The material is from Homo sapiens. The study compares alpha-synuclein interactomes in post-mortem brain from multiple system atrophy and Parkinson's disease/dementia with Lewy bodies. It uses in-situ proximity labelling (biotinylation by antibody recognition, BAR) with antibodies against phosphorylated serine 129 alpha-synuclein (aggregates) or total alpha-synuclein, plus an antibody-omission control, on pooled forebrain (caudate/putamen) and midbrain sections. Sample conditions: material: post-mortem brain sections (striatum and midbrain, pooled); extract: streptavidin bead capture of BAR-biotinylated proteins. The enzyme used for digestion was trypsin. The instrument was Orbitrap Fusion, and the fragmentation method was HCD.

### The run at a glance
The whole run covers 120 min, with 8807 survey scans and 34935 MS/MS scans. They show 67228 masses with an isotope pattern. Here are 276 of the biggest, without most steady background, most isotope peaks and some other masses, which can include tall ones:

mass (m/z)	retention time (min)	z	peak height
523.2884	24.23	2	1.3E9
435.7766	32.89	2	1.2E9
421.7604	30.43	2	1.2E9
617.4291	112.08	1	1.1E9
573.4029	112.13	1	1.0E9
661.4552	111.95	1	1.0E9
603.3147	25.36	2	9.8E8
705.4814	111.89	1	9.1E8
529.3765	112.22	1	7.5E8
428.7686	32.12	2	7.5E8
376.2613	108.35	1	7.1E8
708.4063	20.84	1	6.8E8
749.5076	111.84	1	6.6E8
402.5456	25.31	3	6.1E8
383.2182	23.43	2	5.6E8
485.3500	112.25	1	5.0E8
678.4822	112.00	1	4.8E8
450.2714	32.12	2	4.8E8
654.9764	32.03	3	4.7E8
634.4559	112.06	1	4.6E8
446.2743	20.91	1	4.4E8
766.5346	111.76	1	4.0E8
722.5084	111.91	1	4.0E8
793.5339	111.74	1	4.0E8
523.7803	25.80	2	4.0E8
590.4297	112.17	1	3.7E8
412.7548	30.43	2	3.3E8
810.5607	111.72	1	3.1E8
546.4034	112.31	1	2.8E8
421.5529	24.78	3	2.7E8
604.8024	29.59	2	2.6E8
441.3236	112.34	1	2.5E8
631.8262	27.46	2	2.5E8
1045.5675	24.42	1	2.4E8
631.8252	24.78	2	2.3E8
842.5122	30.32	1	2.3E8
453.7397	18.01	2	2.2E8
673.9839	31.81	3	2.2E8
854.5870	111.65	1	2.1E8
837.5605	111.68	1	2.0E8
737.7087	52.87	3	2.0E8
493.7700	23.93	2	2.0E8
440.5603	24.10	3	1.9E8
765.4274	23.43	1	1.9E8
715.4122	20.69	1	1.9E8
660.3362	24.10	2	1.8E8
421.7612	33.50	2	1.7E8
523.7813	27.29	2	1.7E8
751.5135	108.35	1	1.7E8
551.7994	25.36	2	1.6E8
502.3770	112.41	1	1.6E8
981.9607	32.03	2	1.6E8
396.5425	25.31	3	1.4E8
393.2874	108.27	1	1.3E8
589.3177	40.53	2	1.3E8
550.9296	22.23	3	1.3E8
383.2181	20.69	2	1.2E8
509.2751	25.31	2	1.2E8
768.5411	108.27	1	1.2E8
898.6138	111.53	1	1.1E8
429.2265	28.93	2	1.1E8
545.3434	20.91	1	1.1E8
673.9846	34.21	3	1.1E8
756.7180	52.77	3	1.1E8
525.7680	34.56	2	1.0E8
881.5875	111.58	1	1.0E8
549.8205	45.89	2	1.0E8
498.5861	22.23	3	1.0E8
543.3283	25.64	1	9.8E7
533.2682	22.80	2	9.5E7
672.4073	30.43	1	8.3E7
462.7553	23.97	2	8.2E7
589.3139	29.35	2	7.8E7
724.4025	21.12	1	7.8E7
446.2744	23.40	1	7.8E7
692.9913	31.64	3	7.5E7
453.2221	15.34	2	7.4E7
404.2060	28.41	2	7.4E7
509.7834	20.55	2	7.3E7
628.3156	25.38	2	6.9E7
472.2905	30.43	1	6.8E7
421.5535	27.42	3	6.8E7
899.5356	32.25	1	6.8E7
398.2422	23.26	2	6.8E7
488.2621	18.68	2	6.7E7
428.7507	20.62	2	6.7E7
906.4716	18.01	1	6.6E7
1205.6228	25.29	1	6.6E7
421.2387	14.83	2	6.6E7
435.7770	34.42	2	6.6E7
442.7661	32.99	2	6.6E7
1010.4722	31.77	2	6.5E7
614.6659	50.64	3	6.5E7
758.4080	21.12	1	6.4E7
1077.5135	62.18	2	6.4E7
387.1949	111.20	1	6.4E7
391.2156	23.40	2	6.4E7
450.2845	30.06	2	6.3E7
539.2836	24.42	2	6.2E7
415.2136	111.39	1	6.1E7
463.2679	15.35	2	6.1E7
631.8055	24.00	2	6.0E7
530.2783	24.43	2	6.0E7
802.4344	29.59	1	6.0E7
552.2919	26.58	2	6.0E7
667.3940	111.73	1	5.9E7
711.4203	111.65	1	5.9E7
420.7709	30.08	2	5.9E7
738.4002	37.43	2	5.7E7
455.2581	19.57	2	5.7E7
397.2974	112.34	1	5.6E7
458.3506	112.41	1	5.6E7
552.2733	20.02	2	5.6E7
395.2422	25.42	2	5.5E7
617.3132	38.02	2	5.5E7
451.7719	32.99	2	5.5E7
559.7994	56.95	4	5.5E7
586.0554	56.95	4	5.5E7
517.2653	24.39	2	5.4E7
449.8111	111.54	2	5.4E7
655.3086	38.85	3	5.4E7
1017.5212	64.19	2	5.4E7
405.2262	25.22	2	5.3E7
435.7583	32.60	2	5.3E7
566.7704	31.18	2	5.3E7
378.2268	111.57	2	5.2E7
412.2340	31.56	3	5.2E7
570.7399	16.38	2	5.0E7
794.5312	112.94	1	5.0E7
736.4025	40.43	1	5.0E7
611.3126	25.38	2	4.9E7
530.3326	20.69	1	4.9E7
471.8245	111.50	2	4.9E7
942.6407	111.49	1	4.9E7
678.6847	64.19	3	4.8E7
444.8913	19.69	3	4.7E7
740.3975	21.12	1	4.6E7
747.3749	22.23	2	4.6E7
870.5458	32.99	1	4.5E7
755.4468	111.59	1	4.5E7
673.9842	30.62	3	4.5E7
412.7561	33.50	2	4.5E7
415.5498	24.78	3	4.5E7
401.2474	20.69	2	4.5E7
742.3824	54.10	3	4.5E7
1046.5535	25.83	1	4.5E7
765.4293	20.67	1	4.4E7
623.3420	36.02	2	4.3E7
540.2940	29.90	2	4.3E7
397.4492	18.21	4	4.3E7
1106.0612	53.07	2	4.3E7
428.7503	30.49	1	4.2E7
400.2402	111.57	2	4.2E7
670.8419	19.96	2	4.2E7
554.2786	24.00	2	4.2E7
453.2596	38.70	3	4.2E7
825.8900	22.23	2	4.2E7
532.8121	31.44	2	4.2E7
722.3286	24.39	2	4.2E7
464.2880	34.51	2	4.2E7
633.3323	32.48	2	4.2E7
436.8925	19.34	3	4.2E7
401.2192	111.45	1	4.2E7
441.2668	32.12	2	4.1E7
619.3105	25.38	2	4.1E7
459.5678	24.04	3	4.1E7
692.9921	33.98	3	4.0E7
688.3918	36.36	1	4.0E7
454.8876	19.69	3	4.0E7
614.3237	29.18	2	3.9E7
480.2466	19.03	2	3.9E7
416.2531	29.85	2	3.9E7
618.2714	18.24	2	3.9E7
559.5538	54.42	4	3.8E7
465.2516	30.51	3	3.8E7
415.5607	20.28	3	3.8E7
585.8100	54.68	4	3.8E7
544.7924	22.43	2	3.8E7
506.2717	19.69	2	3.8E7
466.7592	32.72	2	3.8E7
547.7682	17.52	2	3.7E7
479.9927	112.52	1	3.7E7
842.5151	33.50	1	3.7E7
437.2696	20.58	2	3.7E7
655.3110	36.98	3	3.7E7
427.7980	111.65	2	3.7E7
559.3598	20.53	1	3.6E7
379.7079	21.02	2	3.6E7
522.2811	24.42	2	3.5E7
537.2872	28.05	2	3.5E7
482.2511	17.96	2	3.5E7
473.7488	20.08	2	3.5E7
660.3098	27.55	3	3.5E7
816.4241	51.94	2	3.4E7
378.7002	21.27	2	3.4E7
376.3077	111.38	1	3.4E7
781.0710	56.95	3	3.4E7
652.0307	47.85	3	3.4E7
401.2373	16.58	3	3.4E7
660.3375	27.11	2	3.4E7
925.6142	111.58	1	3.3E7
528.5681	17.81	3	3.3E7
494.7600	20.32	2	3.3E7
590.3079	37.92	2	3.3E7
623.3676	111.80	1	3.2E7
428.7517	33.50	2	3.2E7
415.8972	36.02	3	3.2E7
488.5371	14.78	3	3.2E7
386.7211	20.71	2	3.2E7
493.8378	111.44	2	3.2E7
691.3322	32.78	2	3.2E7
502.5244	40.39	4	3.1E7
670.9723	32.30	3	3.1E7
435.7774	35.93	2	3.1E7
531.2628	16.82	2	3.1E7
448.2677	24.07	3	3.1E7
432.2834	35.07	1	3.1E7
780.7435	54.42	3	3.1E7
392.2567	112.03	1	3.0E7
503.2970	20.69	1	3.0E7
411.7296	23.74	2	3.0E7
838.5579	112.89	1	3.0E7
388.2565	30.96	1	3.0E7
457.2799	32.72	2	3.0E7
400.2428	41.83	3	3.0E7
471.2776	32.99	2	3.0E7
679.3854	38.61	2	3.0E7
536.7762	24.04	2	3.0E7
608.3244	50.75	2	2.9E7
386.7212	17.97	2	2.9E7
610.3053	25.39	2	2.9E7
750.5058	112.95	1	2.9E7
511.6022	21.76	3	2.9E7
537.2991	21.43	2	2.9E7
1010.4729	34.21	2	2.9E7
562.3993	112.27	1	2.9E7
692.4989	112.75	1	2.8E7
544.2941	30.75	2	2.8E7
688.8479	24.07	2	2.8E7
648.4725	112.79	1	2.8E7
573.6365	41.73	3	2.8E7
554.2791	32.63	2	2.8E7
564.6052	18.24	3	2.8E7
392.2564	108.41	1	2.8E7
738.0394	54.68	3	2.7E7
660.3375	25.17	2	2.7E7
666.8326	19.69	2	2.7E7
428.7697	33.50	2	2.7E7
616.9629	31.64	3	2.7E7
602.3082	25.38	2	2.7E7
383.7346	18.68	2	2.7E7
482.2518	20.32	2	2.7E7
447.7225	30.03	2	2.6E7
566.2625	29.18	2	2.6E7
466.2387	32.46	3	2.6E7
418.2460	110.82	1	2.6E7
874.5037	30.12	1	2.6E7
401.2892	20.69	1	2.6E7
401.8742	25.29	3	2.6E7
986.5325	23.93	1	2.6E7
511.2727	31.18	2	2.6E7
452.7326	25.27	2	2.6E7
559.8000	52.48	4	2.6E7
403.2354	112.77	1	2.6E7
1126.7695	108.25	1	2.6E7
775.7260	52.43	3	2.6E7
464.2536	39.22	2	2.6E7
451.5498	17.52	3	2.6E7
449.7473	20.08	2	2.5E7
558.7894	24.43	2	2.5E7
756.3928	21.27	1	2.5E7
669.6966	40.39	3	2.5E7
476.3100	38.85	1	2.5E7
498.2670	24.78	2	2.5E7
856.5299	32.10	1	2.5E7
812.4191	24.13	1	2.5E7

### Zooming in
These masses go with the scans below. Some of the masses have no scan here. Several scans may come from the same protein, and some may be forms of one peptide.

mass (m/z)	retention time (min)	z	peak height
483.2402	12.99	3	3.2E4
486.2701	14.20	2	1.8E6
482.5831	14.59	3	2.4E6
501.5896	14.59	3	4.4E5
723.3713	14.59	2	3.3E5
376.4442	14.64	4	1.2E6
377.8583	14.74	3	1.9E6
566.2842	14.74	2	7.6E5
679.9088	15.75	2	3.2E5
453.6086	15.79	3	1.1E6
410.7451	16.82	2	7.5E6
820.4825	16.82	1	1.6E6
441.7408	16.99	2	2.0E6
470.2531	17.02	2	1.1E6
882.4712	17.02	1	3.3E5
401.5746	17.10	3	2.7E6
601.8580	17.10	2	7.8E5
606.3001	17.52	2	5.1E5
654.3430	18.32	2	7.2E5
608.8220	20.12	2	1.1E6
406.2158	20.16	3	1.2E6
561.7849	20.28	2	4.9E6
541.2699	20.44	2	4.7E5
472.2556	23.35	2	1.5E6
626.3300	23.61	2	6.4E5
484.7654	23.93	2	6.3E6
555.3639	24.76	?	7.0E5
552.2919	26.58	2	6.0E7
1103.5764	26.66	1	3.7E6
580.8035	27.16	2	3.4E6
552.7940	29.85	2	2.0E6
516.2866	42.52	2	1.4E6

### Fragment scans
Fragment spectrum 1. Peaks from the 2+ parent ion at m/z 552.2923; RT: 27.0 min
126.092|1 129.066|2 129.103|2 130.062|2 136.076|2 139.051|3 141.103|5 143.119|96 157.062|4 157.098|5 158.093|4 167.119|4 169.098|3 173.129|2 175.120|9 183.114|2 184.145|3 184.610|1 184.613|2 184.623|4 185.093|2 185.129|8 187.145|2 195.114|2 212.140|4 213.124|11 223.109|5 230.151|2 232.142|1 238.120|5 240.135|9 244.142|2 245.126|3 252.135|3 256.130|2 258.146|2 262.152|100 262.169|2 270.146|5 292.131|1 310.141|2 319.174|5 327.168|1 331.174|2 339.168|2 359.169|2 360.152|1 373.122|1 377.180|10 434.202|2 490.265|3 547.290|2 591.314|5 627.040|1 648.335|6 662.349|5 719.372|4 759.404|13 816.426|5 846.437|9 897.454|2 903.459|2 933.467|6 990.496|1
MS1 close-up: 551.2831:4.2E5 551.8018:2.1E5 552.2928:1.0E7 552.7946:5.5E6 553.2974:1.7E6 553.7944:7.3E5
Fragment ions:
y_1+	175.12
y_2+	262.15
y_3+	377.18
y_4+	490.27
y_7+	846.44
b_2+	258.15
y_1-NH3+	158.09
y_2-H2O+	244.14
y_2-NH3+	245.13
y_3-H2O+	359.17
y_3-NH3+	360.15
b_2-H2O+	240.14
a_2+	230.15
Peptide: KELENLDSR
Certainty: high, 99%
Protein: MutS protein homolog 5 (MSH5, O43196)

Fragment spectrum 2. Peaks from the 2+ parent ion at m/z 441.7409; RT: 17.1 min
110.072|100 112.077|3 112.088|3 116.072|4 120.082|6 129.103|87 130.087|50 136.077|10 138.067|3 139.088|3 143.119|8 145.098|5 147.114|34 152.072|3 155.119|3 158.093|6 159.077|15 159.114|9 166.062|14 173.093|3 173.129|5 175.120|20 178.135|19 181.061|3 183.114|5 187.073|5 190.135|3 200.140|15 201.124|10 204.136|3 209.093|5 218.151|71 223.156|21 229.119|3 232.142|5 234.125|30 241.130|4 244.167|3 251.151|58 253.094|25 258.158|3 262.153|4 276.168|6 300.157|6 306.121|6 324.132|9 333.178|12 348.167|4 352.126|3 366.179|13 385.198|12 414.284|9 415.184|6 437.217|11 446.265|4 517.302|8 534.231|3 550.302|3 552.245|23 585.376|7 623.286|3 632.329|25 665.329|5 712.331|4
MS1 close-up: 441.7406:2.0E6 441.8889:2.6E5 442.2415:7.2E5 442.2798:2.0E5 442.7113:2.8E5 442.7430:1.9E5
Fragment ions:
y_1+	147.11
y_2+	218.15
y_3+	333.18
y_4+	446.27
y_5+	517.30
y_6+	632.33
y_7++	385.20
b_2+	251.15
b_3+	366.18
b_4+	437.22
b_5+	550.30
b_6+	665.33
y_1-H2O+	129.10
y_1-NH3+	130.09
y_2-H2O+	200.14
y_2-NH3+	201.12
b_3-H2O+	348.17
a_2+	223.16
internal DA-CO	159.08
internal DA	187.07
internal LD	229.12
internal HD	253.09
internal DAL	300.16
internal HDA	324.13
internal DALD	415.18
Imm-H	110.07
Peptide: LHDALDAK
Certainty: high, 99%
Protein: Fumarate hydratase, mitochondrial (FH, P07954)

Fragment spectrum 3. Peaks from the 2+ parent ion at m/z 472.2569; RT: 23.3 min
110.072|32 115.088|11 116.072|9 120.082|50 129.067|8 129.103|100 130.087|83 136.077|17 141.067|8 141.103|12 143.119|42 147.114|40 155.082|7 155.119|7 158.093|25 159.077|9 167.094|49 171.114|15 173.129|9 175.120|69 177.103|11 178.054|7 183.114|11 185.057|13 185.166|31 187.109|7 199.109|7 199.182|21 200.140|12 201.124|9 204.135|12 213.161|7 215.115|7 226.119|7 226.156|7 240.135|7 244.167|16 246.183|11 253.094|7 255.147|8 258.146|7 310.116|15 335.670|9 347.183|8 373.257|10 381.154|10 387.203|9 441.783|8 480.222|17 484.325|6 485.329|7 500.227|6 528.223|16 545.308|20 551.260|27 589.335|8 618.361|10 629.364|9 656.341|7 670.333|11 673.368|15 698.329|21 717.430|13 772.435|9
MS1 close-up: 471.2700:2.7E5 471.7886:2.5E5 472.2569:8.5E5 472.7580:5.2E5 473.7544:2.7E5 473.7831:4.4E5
Fragment ions:
y_1+	147.11
y_2+	246.18
y_6++	387.20
b_2+	171.11
b_4+	480.22
b_5+	551.26
b_6+	698.33
y_1-H2O+	129.10
y_1-NH3+	130.09
b_3-H2O+	347.18
a_2+	143.12
a_6+	670.33
internal H(+57.02)DA	381.15
internal H(+57.02)DAF	528.22
Imm-H	110.07
Imm-F	120.08
Peptide: GIH(+57.02)DAFVK
Certainty: low, 45%
Lower-ranked matches: GIHD(+57.02)AFVK [very low, 20%]
Same sequence; the site is what is uncertain.
Protein: Succinate-semialdehyde dehydrogenase, mitochondrial (ALDH5A1, P51649), if the peptide is right

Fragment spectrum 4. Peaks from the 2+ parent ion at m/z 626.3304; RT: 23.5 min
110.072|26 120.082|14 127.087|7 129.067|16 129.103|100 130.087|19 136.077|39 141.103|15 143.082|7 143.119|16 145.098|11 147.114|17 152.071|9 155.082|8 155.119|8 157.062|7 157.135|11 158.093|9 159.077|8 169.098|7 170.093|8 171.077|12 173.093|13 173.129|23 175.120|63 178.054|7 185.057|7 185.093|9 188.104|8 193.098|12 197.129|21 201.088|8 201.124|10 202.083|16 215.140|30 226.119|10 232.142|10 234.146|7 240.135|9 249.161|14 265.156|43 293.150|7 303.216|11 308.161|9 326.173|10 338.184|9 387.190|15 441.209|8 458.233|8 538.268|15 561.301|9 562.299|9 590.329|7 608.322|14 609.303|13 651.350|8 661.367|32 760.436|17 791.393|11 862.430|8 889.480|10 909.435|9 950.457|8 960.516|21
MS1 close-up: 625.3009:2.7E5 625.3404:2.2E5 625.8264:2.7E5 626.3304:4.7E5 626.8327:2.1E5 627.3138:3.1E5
Fragment ions: no assignments
Peptide: no confident match

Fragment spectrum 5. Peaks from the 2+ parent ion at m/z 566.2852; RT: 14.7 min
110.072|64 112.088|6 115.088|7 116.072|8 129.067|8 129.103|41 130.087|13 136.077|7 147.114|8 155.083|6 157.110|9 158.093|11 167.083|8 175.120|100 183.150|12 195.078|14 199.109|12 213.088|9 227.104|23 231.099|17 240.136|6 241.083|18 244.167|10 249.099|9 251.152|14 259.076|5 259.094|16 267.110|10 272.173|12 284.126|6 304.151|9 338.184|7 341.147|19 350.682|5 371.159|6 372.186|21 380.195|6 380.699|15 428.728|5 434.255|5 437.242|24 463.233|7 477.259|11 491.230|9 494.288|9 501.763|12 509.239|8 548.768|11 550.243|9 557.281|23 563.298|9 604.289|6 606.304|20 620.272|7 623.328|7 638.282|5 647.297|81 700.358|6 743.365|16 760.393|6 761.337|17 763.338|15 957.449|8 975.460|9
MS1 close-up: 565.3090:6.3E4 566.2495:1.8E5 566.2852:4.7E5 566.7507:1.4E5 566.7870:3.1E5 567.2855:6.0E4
Fragment ions:
y_1+	175.12
y_3+	494.29
y_4+	623.33
y_5+	760.39
y_5++	380.70
y_6++	437.24
y_7++	501.76
b_2+	259.09
b_4+	509.24
b_5+	638.28
b_7+	957.45
y_1-H2O+	157.11
y_1-NH3+	158.09
y_3-NH3+	477.26
y_4-NH3+	606.30
y_5-NH3+	743.37
y_5-NH3++	372.19
y_6-NH3++	428.73
b_2-H2O+	241.08
b_4-H2O+	491.23
b_5-H2O+	620.27
a_2+	231.10
prec-H2O++	557.28
internal HE-H2O	249.10
internal IH	251.15
internal HE	267.11
internal EIH	380.20
Imm-H	110.07
Imm-R-NH3	112.09
Imm-Y	136.08
Peptide: EEIHEYRR
Certainty: high, 99%
Protein: Alpha-internexin (INA, Q16352)

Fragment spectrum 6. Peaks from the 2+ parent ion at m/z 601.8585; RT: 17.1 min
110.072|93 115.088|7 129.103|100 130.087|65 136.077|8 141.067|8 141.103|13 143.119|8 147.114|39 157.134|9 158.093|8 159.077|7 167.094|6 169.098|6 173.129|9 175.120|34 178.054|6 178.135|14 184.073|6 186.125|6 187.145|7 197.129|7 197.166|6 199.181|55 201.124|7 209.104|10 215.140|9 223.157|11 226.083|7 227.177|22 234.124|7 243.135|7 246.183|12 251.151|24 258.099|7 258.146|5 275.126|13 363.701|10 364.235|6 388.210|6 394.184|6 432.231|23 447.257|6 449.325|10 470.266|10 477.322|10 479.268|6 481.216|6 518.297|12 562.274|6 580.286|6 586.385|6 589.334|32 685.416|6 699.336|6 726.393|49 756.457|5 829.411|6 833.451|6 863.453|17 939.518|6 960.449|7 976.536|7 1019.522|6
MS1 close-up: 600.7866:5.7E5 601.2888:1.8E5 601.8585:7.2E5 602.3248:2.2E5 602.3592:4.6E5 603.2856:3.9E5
Fragment ions:
y_1+	147.11
y_2+	246.18
y_4+	447.26
y_5+	518.30
y_6+	589.33
y_7+	726.39
y_7++	363.70
y_8+	863.45
y_8++	432.23
y_9+	976.54
b_2+	227.18
b_4+	477.32
b_6+	685.42
b_7+	756.46
b_9++	479.27
y_1-H2O+	129.10
y_1-NH3+	130.09
b_9-H2O+	939.52
b_9-H2O++	470.27
a_2+	199.18
a_4+	449.33
internal HA	209.10
internal LH-CO	223.16
internal LH	251.15
internal HH	275.13
internal LLH	364.24
internal LHH	388.21
internal HAAN	394.18
Imm-H	110.07
Peptide: ILLHHAANSVK
Certainty: high, 99%
Protein: Succinate-semialdehyde dehydrogenase, mitochondrial (ALDH5A1, P51649)

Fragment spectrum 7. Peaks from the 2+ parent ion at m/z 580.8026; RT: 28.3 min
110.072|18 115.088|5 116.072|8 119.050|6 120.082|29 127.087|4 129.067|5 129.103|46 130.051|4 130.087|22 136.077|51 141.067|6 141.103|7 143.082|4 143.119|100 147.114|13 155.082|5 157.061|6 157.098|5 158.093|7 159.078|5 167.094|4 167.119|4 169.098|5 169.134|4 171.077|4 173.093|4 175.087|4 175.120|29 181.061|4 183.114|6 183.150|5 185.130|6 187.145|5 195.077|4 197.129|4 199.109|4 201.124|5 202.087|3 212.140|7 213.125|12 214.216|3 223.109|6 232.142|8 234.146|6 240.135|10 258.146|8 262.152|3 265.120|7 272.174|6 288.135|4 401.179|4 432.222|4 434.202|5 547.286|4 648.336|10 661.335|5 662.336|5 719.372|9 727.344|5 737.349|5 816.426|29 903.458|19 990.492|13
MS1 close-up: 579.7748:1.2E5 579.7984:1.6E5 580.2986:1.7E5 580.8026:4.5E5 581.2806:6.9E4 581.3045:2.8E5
Fragment ions:
y_1+	175.12
y_2+	262.15
y_3+	434.20
y_4+	547.29
y_5+	661.34
y_7+	903.46
b_2+	258.15
y_1-NH3+	158.09
b_2-H2O+	240.14
Peptide: KELENLD(+57.02)SR
Certainty: low, 40%
Protein: MutS protein homolog 5 (MSH5, O43196), if the peptide is right

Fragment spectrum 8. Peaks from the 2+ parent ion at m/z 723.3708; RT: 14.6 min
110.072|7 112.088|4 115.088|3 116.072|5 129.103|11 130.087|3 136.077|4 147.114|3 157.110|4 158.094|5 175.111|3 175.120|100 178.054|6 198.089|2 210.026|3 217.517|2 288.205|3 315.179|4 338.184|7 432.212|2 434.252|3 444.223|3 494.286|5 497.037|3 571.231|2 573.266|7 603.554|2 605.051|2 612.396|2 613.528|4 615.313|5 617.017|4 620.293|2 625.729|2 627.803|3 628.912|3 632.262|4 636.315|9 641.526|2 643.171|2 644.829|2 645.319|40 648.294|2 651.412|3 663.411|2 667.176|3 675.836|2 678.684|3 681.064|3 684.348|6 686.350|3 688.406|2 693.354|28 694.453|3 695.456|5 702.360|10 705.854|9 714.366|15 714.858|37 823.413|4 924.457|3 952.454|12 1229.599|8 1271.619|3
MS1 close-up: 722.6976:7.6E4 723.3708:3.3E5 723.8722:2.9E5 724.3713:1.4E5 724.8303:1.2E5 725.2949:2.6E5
Relative to scan 5, the neutral mass is about 314.17 Da heavier. Shared peaks include scan 5's y_1+ and y_3+. Moved by the same mass: that scan's b_2+ to 573.27 (b_5+ here), b_4+ to 823.41 (b_7+ here), b_5+ to 952.45 (b_8+ here), b_7+ to 1271.62 (b_10+ here).
Fragment ions:
y_1+	175.12
y_3+	494.29
b_3+	315.18
b_4+	444.22
b_5+	573.27
b_6+	686.35
b_7+	823.41
b_8+	952.45
b_10+	1271.62
b_10++	636.32
y_1-H2O+	157.11
y_1-NH3+	158.09
b_10-NH3++	627.80
a_8+	924.46
prec-H2O++	714.37
prec-NH3++	714.86
Imm-H	110.07
Imm-R-NH3	112.09
Imm-Y	136.08
Peptide: ASREEIHEYRR
Certainty: high, 99%
Protein: Alpha-internexin (INA, Q16352)

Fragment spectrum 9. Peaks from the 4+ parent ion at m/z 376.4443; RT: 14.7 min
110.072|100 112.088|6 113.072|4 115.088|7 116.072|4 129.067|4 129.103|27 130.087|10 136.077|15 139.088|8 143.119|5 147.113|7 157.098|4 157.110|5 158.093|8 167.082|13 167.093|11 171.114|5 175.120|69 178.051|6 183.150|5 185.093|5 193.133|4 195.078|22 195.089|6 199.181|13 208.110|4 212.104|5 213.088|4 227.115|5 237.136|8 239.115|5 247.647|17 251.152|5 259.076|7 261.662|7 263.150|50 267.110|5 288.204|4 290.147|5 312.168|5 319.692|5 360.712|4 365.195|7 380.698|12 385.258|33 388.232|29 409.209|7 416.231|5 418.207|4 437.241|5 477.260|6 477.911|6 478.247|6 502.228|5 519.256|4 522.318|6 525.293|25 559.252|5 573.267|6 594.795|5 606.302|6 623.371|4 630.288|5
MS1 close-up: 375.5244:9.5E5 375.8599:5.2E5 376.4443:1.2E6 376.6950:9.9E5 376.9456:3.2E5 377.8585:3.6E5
Fragment ions:
y_1+	175.12
y_3++	247.65
y_4++	312.17
y_5++	380.70
y_6++	437.24
y_8++	594.80
y_10+++	477.91
b_3++	158.09
b_5+	630.29
y_1-H2O+	157.11
y_3-NH3+	477.26
y_4-NH3+	606.30
internal SRE(+57.02)E	559.25
Imm-H	110.07
Imm-R-NH3	112.09
Imm-Y	136.08
y_10+++ 13C	478.25
Peptide: ASRE(+57.02)EIHEYRR
Certainty: very low, 35%
Lower-ranked matches: ASREE(+57.02)IHEYRR [very low, 30%]; (+57.02)-ASREEIHEYRR [very low, 5%]
Same sequence; the site is what is uncertain.
Protein: Alpha-internexin (INA, Q16352), if the peptide is right

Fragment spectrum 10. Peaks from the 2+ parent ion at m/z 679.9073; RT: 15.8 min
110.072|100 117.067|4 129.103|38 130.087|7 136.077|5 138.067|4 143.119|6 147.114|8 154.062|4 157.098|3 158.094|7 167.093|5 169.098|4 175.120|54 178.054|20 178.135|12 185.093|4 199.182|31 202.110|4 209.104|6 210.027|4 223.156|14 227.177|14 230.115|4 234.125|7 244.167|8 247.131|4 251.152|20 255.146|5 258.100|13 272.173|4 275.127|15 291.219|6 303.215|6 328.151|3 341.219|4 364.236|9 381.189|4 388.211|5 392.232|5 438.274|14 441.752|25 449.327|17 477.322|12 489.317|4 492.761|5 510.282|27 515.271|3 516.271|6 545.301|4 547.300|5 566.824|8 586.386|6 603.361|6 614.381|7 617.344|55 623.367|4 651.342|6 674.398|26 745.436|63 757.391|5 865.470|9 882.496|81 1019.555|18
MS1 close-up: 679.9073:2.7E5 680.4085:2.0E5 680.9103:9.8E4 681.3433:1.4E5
Relative to scan 6, this peptide measures about 156.10 Da heavier. The peaks in common include scan 6's b_2+ and b_4+. Shifted by that mass: scan 6's y_1+ to 303.22 (y_2+ here), y_4+ to 603.36 (y_5+ here), y_5+ to 674.40 (y_6+ here), y_6+ to 745.44 (y_7+ here), y_7+ to 882.50 (y_8+ here).
Fragment ions:
y_1+	175.12
y_2+	303.22
y_4+	489.32
y_5+	603.36
y_6+	674.40
y_7+	745.44
y_8+	882.50
y_8++	441.75
y_9+	1019.56
y_9++	510.28
y_10++	566.82
y_11++	623.37
b_2+	227.18
b_4+	477.32
b_5+	614.38
y_1-NH3+	158.09
y_8-NH3+	865.47
a_2+	199.18
a_4+	449.33
a_5+	586.39
internal HA	209.10
internal LH-CO	223.16
internal HH-CO	247.13
internal LH	251.15
internal HH	275.13
internal LLH	364.24
internal LHH	388.21
Imm-H	110.07
Peptide: ILLHHAANSVKR
Certainty: high, 99%
Protein: Succinate-semialdehyde dehydrogenase, mitochondrial (ALDH5A1, P51649)

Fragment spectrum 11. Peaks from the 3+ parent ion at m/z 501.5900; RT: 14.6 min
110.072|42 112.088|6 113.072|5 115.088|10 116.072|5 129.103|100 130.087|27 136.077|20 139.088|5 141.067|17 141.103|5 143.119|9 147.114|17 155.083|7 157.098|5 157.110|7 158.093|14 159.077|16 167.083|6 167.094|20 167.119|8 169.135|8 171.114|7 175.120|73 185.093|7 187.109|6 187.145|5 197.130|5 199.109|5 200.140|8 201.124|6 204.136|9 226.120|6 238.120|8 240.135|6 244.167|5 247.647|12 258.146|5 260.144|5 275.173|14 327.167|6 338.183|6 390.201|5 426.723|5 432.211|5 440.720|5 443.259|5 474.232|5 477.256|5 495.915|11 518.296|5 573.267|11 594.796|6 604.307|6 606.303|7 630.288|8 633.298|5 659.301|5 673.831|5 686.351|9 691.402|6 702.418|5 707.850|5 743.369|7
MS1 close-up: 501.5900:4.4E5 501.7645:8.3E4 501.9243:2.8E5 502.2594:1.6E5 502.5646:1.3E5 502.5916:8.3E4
Fragment ions:
y_1+	175.12
y_3++	247.65
y_8++	594.80
b_2+	159.08
b_3++	158.09
b_5+	573.27
b_6+	686.35
b_7++	440.72
y_1-H2O+	157.11
y_3-NH3+	477.26
y_4-NH3+	606.30
y_10-NH3++	707.85
b_2-H2O+	141.07
b_7-NH3++	432.21
prec-NH3+++	495.92
Imm-H	110.07
Imm-R-NH3	112.09
Imm-Y	136.08
Peptide: ASREEIH(+57.02)EYRR
Certainty: very low, 30%
Lower-ranked matches: ASRE(+57.02)EIHEYRR [very low, 20%]; ASREE(+57.02)IHEYRR [very low, 20%]
Same sequence; the site is what is uncertain.
Protein: Alpha-internexin (INA, Q16352), if the peptide is right

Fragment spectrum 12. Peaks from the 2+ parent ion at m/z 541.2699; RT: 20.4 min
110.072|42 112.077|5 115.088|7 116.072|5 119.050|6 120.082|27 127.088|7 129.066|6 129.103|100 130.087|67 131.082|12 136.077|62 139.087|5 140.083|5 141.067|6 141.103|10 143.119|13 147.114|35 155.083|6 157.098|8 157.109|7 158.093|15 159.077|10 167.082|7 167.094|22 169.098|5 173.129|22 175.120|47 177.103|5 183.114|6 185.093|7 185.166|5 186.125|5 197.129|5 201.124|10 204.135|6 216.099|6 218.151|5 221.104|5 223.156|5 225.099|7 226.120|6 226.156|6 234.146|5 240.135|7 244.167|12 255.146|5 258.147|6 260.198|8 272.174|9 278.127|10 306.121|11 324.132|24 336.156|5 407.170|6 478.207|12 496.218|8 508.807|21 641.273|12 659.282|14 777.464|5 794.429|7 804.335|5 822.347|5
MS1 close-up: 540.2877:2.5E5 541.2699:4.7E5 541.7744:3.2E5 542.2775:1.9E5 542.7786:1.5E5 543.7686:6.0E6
Fragment ions:
y_1+	147.11
y_2+	260.20
b_2+	324.13
b_4+	496.22
b_5+	659.28
b_6+	822.35
y_1-H2O+	129.10
y_1-NH3+	130.09
b_2-H2O+	306.12
b_3-H2O+	407.17
b_4-H2O+	478.21
b_5-H2O+	641.27
b_6-H2O+	804.34
internal TAY	336.16
Imm-H	110.07
Imm-Y	136.08
Peptide: EH(+57.02)TAYYIK
Certainty: very low, 25%
Lower-ranked matches: E(+57.02)HTAYYIK [very low, 10%]
Same sequence; the site is what is uncertain.
Protein: Cytochrome b-c1 complex subunit 1, mitochondrial (UQCRC1, P31930), if the peptide is right

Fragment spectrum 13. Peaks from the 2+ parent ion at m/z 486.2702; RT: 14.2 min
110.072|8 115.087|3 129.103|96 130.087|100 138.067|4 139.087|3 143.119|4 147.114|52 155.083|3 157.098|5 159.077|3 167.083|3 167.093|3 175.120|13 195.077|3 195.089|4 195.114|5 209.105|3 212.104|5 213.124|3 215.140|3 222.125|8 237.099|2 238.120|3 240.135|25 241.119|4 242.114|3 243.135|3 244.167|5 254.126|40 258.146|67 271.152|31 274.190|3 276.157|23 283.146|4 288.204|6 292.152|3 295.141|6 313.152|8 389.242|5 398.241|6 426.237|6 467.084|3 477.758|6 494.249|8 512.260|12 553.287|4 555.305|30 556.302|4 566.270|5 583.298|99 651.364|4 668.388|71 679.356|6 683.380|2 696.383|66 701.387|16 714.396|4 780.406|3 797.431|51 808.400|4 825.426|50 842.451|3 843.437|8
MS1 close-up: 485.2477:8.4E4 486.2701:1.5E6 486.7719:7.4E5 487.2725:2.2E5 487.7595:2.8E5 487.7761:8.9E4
Fragment ions:
y_1+	147.11
y_2+	276.16
y_3+	389.24
y_7+	701.39
b_2+	271.15
b_5+	512.26
b_6+	583.30
b_6++	292.15
b_7+	696.38
b_8+	825.43
y_1-H2O+	129.10
y_1-NH3+	130.09
y_2-H2O+	258.15
y_7-H2O+	683.38
b_2-NH3+	254.13
b_5-H2O+	494.25
b_6-NH3+	566.27
b_6-H2O++	283.15
b_7-NH3+	679.36
b_8-NH3+	808.40
a_6+	555.31
a_7+	668.39
a_8+	797.43
prec-NH3++	477.76
internal PG	155.08
internal SA	159.08
internal LE-CO	215.14
internal PGS	242.11
internal LE	243.14
internal PGSA	313.15
internal PGSAL	426.24
Peptide: NRPGSALEK
Certainty: high, 99%
Protein: Cytochrome b-c1 complex subunit 1, mitochondrial (UQCRC1, P31930)

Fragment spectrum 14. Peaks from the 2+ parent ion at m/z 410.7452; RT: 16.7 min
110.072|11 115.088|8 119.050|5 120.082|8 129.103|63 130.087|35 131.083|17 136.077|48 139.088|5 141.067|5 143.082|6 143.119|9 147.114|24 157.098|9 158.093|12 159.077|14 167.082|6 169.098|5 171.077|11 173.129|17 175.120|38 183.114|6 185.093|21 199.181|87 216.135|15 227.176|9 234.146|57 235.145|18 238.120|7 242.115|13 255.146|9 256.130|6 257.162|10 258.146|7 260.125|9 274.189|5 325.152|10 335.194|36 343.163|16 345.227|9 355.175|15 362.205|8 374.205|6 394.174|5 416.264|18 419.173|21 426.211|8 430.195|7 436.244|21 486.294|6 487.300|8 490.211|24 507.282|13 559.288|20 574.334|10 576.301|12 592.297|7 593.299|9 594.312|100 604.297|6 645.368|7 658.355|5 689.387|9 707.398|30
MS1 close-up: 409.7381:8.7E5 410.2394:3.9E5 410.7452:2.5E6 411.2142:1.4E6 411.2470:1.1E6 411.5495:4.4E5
Fragment ions:
y_1+	147.11
y_2+	234.15
y_3+	335.19
y_4+	436.24
y_5+	507.28
y_6+	594.31
y_7+	707.40
b_2+	227.18
b_5+	486.29
y_1-H2O+	129.10
y_1-NH3+	130.09
y_2-H2O+	216.14
y_6-H2O+	576.30
y_7-H2O+	689.39
a_2+	199.18
internal SA-CO	131.08
internal SA-H2O	141.07
internal SA	159.08
internal SAT-H2O	242.12
internal SAT	260.13
Peptide: ILSATTSK
Certainty: high, 99%
Protein: Alpha-internexin (INA, Q16352)

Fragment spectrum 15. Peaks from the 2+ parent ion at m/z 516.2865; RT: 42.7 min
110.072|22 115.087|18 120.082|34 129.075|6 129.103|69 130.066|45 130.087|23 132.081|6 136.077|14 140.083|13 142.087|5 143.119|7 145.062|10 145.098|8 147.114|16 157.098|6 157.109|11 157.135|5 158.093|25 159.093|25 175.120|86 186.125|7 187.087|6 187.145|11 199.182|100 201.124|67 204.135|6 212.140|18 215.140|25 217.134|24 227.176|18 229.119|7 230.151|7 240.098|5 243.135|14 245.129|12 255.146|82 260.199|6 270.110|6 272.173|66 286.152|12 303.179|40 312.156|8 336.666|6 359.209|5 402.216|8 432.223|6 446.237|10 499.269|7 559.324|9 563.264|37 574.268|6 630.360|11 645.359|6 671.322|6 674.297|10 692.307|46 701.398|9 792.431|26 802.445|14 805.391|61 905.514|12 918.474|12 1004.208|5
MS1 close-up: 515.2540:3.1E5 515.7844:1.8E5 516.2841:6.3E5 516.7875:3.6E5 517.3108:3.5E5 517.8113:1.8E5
Fragment ions:
y_1+	175.12
y_2+	303.18
y_3+	432.22
y_4+	563.26
y_5+	692.31
y_6+	805.39
y_7+	918.47
b_2+	227.18
y_1-H2O+	157.11
y_1-NH3+	158.09
y_2-NH3+	286.15
y_5-H2O+	674.30
a_2+	199.18
Peptide: LLIEMEQR
Certainty: high, 99%
Protein: Creatine kinase B-type (CKB, P12277)

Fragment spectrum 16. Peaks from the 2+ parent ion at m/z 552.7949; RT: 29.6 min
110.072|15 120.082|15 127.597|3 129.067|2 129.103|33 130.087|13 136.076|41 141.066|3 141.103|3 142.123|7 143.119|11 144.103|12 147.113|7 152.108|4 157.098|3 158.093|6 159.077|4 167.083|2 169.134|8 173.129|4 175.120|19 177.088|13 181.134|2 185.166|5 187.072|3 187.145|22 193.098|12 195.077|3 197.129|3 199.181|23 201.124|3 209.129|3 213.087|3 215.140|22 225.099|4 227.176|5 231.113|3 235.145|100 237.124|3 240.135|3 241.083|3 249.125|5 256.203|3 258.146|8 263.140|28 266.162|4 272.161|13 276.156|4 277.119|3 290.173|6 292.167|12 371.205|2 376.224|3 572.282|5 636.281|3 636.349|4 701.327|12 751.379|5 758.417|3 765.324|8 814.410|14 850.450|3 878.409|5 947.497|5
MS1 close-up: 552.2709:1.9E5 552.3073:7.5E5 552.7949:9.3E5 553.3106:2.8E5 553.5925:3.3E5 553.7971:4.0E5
Fragment ions:
y_1+	175.12
y_4+	636.28
y_5+	765.32
y_6+	878.41
b_2+	227.18
y_1-NH3+	158.09
y_4-CH4SO+	572.28
y_5-CH4SO+	701.33
y_6-CH4SO+	814.41
a_2+	199.18
Peptide: LLIEM(+15.99)E(+57.02)QR
Certainty: very low, 35%
Protein: Creatine kinase B-type (CKB, P12277), if the peptide is right

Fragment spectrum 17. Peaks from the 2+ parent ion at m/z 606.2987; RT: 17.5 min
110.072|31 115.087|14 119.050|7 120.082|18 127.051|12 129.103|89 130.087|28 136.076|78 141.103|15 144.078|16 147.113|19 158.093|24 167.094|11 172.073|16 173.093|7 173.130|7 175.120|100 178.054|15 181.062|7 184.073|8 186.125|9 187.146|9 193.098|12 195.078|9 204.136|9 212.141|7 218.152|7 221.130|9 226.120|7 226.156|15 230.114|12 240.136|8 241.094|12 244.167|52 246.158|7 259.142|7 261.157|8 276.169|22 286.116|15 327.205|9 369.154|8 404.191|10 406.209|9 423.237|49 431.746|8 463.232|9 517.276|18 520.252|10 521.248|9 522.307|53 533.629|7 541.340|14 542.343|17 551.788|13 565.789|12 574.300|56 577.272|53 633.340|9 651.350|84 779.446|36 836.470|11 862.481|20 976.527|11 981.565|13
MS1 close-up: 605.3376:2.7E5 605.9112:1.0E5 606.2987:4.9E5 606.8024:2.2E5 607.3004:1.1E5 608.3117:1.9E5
Fragment ions:
y_1+	175.12
y_2+	276.17
y_3+	423.24
y_4+	522.31
y_5+	651.35
y_6+	779.45
b_2+	172.07
b_3+	286.12
y_1-NH3+	158.09
y_2-NH3+	259.14
y_3-NH3+	406.21
y_5-H2O+	633.34
y_7-CH4SO+	862.48
y_8-CH4SO+	976.53
b_4-CH4SO+	369.15
a_2+	144.08
prec-CH4SO++	574.30
Imm-F	120.08
Peptide: (+57.02)-GGNM(+15.99)KEVFTR
Certainty: medium, 75%
Protein: Creatine kinase B-type (CKB, P12277), if the peptide is right

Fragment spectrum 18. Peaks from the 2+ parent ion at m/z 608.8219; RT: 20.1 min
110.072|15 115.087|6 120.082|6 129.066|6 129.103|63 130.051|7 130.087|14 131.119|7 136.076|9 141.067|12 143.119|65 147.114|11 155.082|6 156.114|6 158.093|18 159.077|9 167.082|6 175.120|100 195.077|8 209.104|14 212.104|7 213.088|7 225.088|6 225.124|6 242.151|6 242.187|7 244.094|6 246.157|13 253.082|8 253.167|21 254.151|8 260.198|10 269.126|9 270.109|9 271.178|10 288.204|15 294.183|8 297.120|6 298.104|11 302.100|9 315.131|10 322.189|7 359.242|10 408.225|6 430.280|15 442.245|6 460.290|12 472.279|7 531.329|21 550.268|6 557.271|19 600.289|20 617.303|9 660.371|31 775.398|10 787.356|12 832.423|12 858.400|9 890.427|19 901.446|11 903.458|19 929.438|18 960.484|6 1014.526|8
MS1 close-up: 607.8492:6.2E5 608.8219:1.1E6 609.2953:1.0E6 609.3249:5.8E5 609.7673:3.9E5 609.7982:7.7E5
Fragment ions:
y_1+	175.12
y_2+	288.20
b_2+	244.09
b_3+	315.13
b_8+	929.44
y_1-NH3+	158.09
y_2-NH3+	271.18
b_3-H2O+	297.12
b_3-NH3+	298.10
a_8+	901.45
Peptide: ENAELESRIR
Certainty: high, 99%

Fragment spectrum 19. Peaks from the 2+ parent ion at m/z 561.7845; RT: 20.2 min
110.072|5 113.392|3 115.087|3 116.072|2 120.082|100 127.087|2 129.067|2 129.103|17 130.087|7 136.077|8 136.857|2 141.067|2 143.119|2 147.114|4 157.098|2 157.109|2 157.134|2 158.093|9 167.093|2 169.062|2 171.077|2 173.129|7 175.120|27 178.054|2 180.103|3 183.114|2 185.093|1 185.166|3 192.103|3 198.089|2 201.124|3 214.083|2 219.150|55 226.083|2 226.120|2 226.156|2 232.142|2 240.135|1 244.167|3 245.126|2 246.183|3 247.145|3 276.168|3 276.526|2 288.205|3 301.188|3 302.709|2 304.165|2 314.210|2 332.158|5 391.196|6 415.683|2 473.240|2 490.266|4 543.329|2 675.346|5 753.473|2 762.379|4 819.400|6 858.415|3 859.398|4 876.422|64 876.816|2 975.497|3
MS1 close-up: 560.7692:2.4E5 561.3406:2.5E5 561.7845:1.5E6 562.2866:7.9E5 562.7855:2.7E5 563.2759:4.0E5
Fragment ions:
y_1+	175.12
y_3+	391.20
y_4+	490.27
y_6+	675.35
y_7+	762.38
y_9+	876.42
y_10+	975.50
b_2+	247.15
b_3+	304.17
b_9+	819.40
y_1-H2O+	157.11
y_1-NH3+	158.09
y_4-NH3+	473.24
y_9-H2O+	858.42
y_9-NH3+	859.40
a_2+	219.15
internal VG-CO	129.10
internal VG	157.10
Imm-F	120.08
Peptide: FVGGSGQVSER
Certainty: high, 99%
Protein: Amine oxidase [flavin-containing] B (MAOB, P27338) (or a close relative)

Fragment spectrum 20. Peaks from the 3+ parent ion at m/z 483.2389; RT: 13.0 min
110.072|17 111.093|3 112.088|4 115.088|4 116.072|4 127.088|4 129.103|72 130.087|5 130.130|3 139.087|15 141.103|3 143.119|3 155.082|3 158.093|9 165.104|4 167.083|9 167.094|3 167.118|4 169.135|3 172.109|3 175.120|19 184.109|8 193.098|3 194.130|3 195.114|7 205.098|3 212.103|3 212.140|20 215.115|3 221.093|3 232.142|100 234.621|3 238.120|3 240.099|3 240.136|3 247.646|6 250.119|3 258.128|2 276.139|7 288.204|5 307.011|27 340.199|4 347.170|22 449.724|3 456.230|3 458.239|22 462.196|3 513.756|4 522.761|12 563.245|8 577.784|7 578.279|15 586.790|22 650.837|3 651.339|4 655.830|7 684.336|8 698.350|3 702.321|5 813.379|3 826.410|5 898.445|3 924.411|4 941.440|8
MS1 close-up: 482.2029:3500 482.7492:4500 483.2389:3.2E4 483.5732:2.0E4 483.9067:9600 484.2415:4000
Fragment ions:
y_1+	175.12
y_2+	232.14
y_3+	347.17
y_4+	462.20
y_5+	563.25
y_8++	458.24
y_9++	522.76
y_10++	586.79
y_11++	650.84
b_2+	276.14
y_1-NH3+	158.09
y_2-NH3+	215.12
y_6-NH3+	702.32
y_8-NH3+	898.45
y_8-NH3++	449.72
y_9-H2O++	513.76
y_10-H2O++	577.78
y_10-NH3++	578.28
b_2-CH4SO+	212.14
b_2-H2O+	258.13
b_3-CH4SO+	340.20
internal PVRTDD	684.34
Imm-R-NH3	112.09
y_11++ 13C	651.34
Peptide: M(+15.99)KQEPVRTDDGR
Certainty: high, 99%
Protein: Rho-related GTP-binding protein RhoB (RHOB, P62745)

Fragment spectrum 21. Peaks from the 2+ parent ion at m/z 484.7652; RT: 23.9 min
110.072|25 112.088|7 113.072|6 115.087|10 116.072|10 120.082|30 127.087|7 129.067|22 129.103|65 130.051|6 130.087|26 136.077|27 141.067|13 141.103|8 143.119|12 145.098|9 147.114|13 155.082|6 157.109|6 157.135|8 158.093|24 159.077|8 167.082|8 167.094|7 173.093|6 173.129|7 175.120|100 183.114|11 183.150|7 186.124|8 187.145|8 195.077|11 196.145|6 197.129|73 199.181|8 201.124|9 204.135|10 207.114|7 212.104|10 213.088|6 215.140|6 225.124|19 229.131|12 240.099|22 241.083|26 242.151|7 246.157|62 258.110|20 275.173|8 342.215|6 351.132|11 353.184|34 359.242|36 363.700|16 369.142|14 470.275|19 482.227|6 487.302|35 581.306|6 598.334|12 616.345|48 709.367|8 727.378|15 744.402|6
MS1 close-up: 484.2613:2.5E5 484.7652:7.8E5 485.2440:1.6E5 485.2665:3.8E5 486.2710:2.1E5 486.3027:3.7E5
Fragment ions:
y_1+	175.12
y_3+	359.24
y_4+	487.30
y_5+	616.35
b_2+	240.10
b_3+	353.18
b_4+	482.23
y_1-H2O+	157.11
y_1-NH3+	158.09
y_3-NH3+	342.22
y_4-NH3+	470.28
y_5-H2O+	598.33
a_2+	212.10
Imm-R-NH3	112.09
Peptide: (-17.03)-QQLEQALR
Certainty: high, 98%
Protein: Ankyrin repeat domain-containing protein 30A (ANKRD30A, Q9BXX3)

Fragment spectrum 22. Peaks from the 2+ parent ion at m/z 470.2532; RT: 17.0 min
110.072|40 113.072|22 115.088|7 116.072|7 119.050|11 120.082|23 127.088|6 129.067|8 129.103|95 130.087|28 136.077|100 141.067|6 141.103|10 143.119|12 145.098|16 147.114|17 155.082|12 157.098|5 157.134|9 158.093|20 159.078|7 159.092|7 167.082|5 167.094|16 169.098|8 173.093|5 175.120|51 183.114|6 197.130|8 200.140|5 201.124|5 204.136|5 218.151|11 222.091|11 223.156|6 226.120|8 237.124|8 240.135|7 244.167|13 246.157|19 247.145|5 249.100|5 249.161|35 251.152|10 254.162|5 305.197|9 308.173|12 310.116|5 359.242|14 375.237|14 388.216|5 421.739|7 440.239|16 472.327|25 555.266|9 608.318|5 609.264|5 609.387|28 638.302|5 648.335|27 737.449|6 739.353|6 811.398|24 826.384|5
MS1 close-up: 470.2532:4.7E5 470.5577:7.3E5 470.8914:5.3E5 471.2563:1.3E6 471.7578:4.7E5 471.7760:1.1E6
Fragment ions:
y_1+	175.12
y_3+	375.24
y_6+	648.34
y_7+	811.40
y_1-NH3+	158.09
y_4-NH3++	237.12
Imm-Y	136.08
Peptide: KYGTDLSR
Certainty: very low, 30%
Lower-ranked matches: (+57.02)-LHDALDAK [very low, 15%]; LH(+57.02)DALDAK [very low, 10%]; LHDALD(+57.02)AK [very low, 5%]

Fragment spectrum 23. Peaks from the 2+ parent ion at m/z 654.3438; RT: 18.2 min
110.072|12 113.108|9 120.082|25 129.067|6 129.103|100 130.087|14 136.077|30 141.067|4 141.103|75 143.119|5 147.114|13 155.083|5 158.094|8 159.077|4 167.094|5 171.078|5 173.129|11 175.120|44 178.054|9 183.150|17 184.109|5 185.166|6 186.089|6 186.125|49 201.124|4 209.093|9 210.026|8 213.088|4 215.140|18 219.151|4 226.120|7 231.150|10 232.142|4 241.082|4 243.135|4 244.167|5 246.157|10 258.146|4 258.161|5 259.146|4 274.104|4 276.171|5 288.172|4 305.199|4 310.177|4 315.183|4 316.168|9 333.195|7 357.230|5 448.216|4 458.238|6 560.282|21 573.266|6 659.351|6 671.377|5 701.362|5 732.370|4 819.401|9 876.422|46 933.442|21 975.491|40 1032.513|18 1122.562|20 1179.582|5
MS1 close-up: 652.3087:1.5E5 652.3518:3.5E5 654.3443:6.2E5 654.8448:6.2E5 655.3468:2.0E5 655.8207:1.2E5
Fragment ions:
y_1+	175.12
y_3+	448.22
y_6+	732.37
y_7+	819.40
y_8+	876.42
y_9+	933.44
y_10+	1032.51
y_11+	1179.58
b_2+	276.17
y_1-NH3+	158.09
b_2-H2O+	258.16
b_2-NH3+	259.15
b_3-H2O+	357.23
Imm-F	120.08
Peptide: KFVGGSGQVSE(+57.02)R
Certainty: medium, 75%
Protein: Amine oxidase [flavin-containing] B (MAOB, P27338) (or a close relative), if the peptide is right

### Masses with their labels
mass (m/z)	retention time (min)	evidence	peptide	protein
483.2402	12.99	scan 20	M(+15.99)KQEPVRTDDGR	RHOB
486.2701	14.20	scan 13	NRPGSALEK	UQCRC1
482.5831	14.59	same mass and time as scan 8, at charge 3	ASREEIHEYRR	INA
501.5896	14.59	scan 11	ASREEIH(+57.02)EYRR (only a guess)	INA, if the peptide is right
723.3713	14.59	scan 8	ASREEIHEYRR	INA
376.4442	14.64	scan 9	ASRE(+57.02)EIHEYRR (only a guess)	INA, if the peptide is right
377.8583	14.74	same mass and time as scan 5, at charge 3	EEIHEYRR	INA
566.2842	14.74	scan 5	EEIHEYRR	INA
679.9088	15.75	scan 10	ILLHHAANSVKR	ALDH5A1
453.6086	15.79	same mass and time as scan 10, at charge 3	ILLHHAANSVKR	ALDH5A1
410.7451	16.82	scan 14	ILSATTSK	INA
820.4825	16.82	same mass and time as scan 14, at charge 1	ILSATTSK	INA
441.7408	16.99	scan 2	LHDALDAK	FH
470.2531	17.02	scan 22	KYGTDLSR (only a guess)	-
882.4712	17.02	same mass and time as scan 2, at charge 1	LHDALDAK	FH
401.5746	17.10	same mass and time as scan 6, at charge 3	ILLHHAANSVK	ALDH5A1
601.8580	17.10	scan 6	ILLHHAANSVK	ALDH5A1
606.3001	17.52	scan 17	(+57.02)-GGNM(+15.99)KEVFTR (uncertain)	CKB, if the peptide is right
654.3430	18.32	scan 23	KFVGGSGQVSE(+57.02)R (uncertain)	MAOB (or a close relative), if the peptide is right
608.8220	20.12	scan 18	ENAELESRIR	-
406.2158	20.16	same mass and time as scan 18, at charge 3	ENAELESRIR	-
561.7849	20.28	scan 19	FVGGSGQVSER	MAOB (or a close relative)
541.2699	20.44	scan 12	EH(+57.02)TAYYIK (only a guess)	UQCRC1, if the peptide is right
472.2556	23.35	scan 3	GIH(+57.02)DAFVK (only a guess)	ALDH5A1, if the peptide is right
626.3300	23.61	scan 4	unknown	-
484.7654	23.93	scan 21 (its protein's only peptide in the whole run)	(-17.03)-QQLEQALR	ANKRD30A (rests on one peptide)
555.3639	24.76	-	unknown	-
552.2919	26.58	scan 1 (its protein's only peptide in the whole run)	KELENLDSR	MSH5 (rests on one peptide)
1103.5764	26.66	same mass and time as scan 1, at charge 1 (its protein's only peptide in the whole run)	KELENLDSR	MSH5 (rests on one peptide)
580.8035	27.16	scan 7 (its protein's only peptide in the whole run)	KELENLD(+57.02)SR (only a guess)	MSH5, if the peptide is right (rests on one peptide)
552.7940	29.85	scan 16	LLIEM(+15.99)E(+57.02)QR (only a guess)	CKB, if the peptide is right
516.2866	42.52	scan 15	LLIEMEQR	CKB

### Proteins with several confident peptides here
- Scans 5, 8 and 14: 3 peptides of Alpha-internexin (INA, Q16352). These scans cover residues 307-317 and 431-438 of its 499 residues. Scans 9 and 11 may belong here too.
- Scans 6 and 10: 2 peptides of Succinate-semialdehyde dehydrogenase, mitochondrial (ALDH5A1, P51649). These scans cover residues 291-302 of its 535 residues. Scan 3 may belong here too.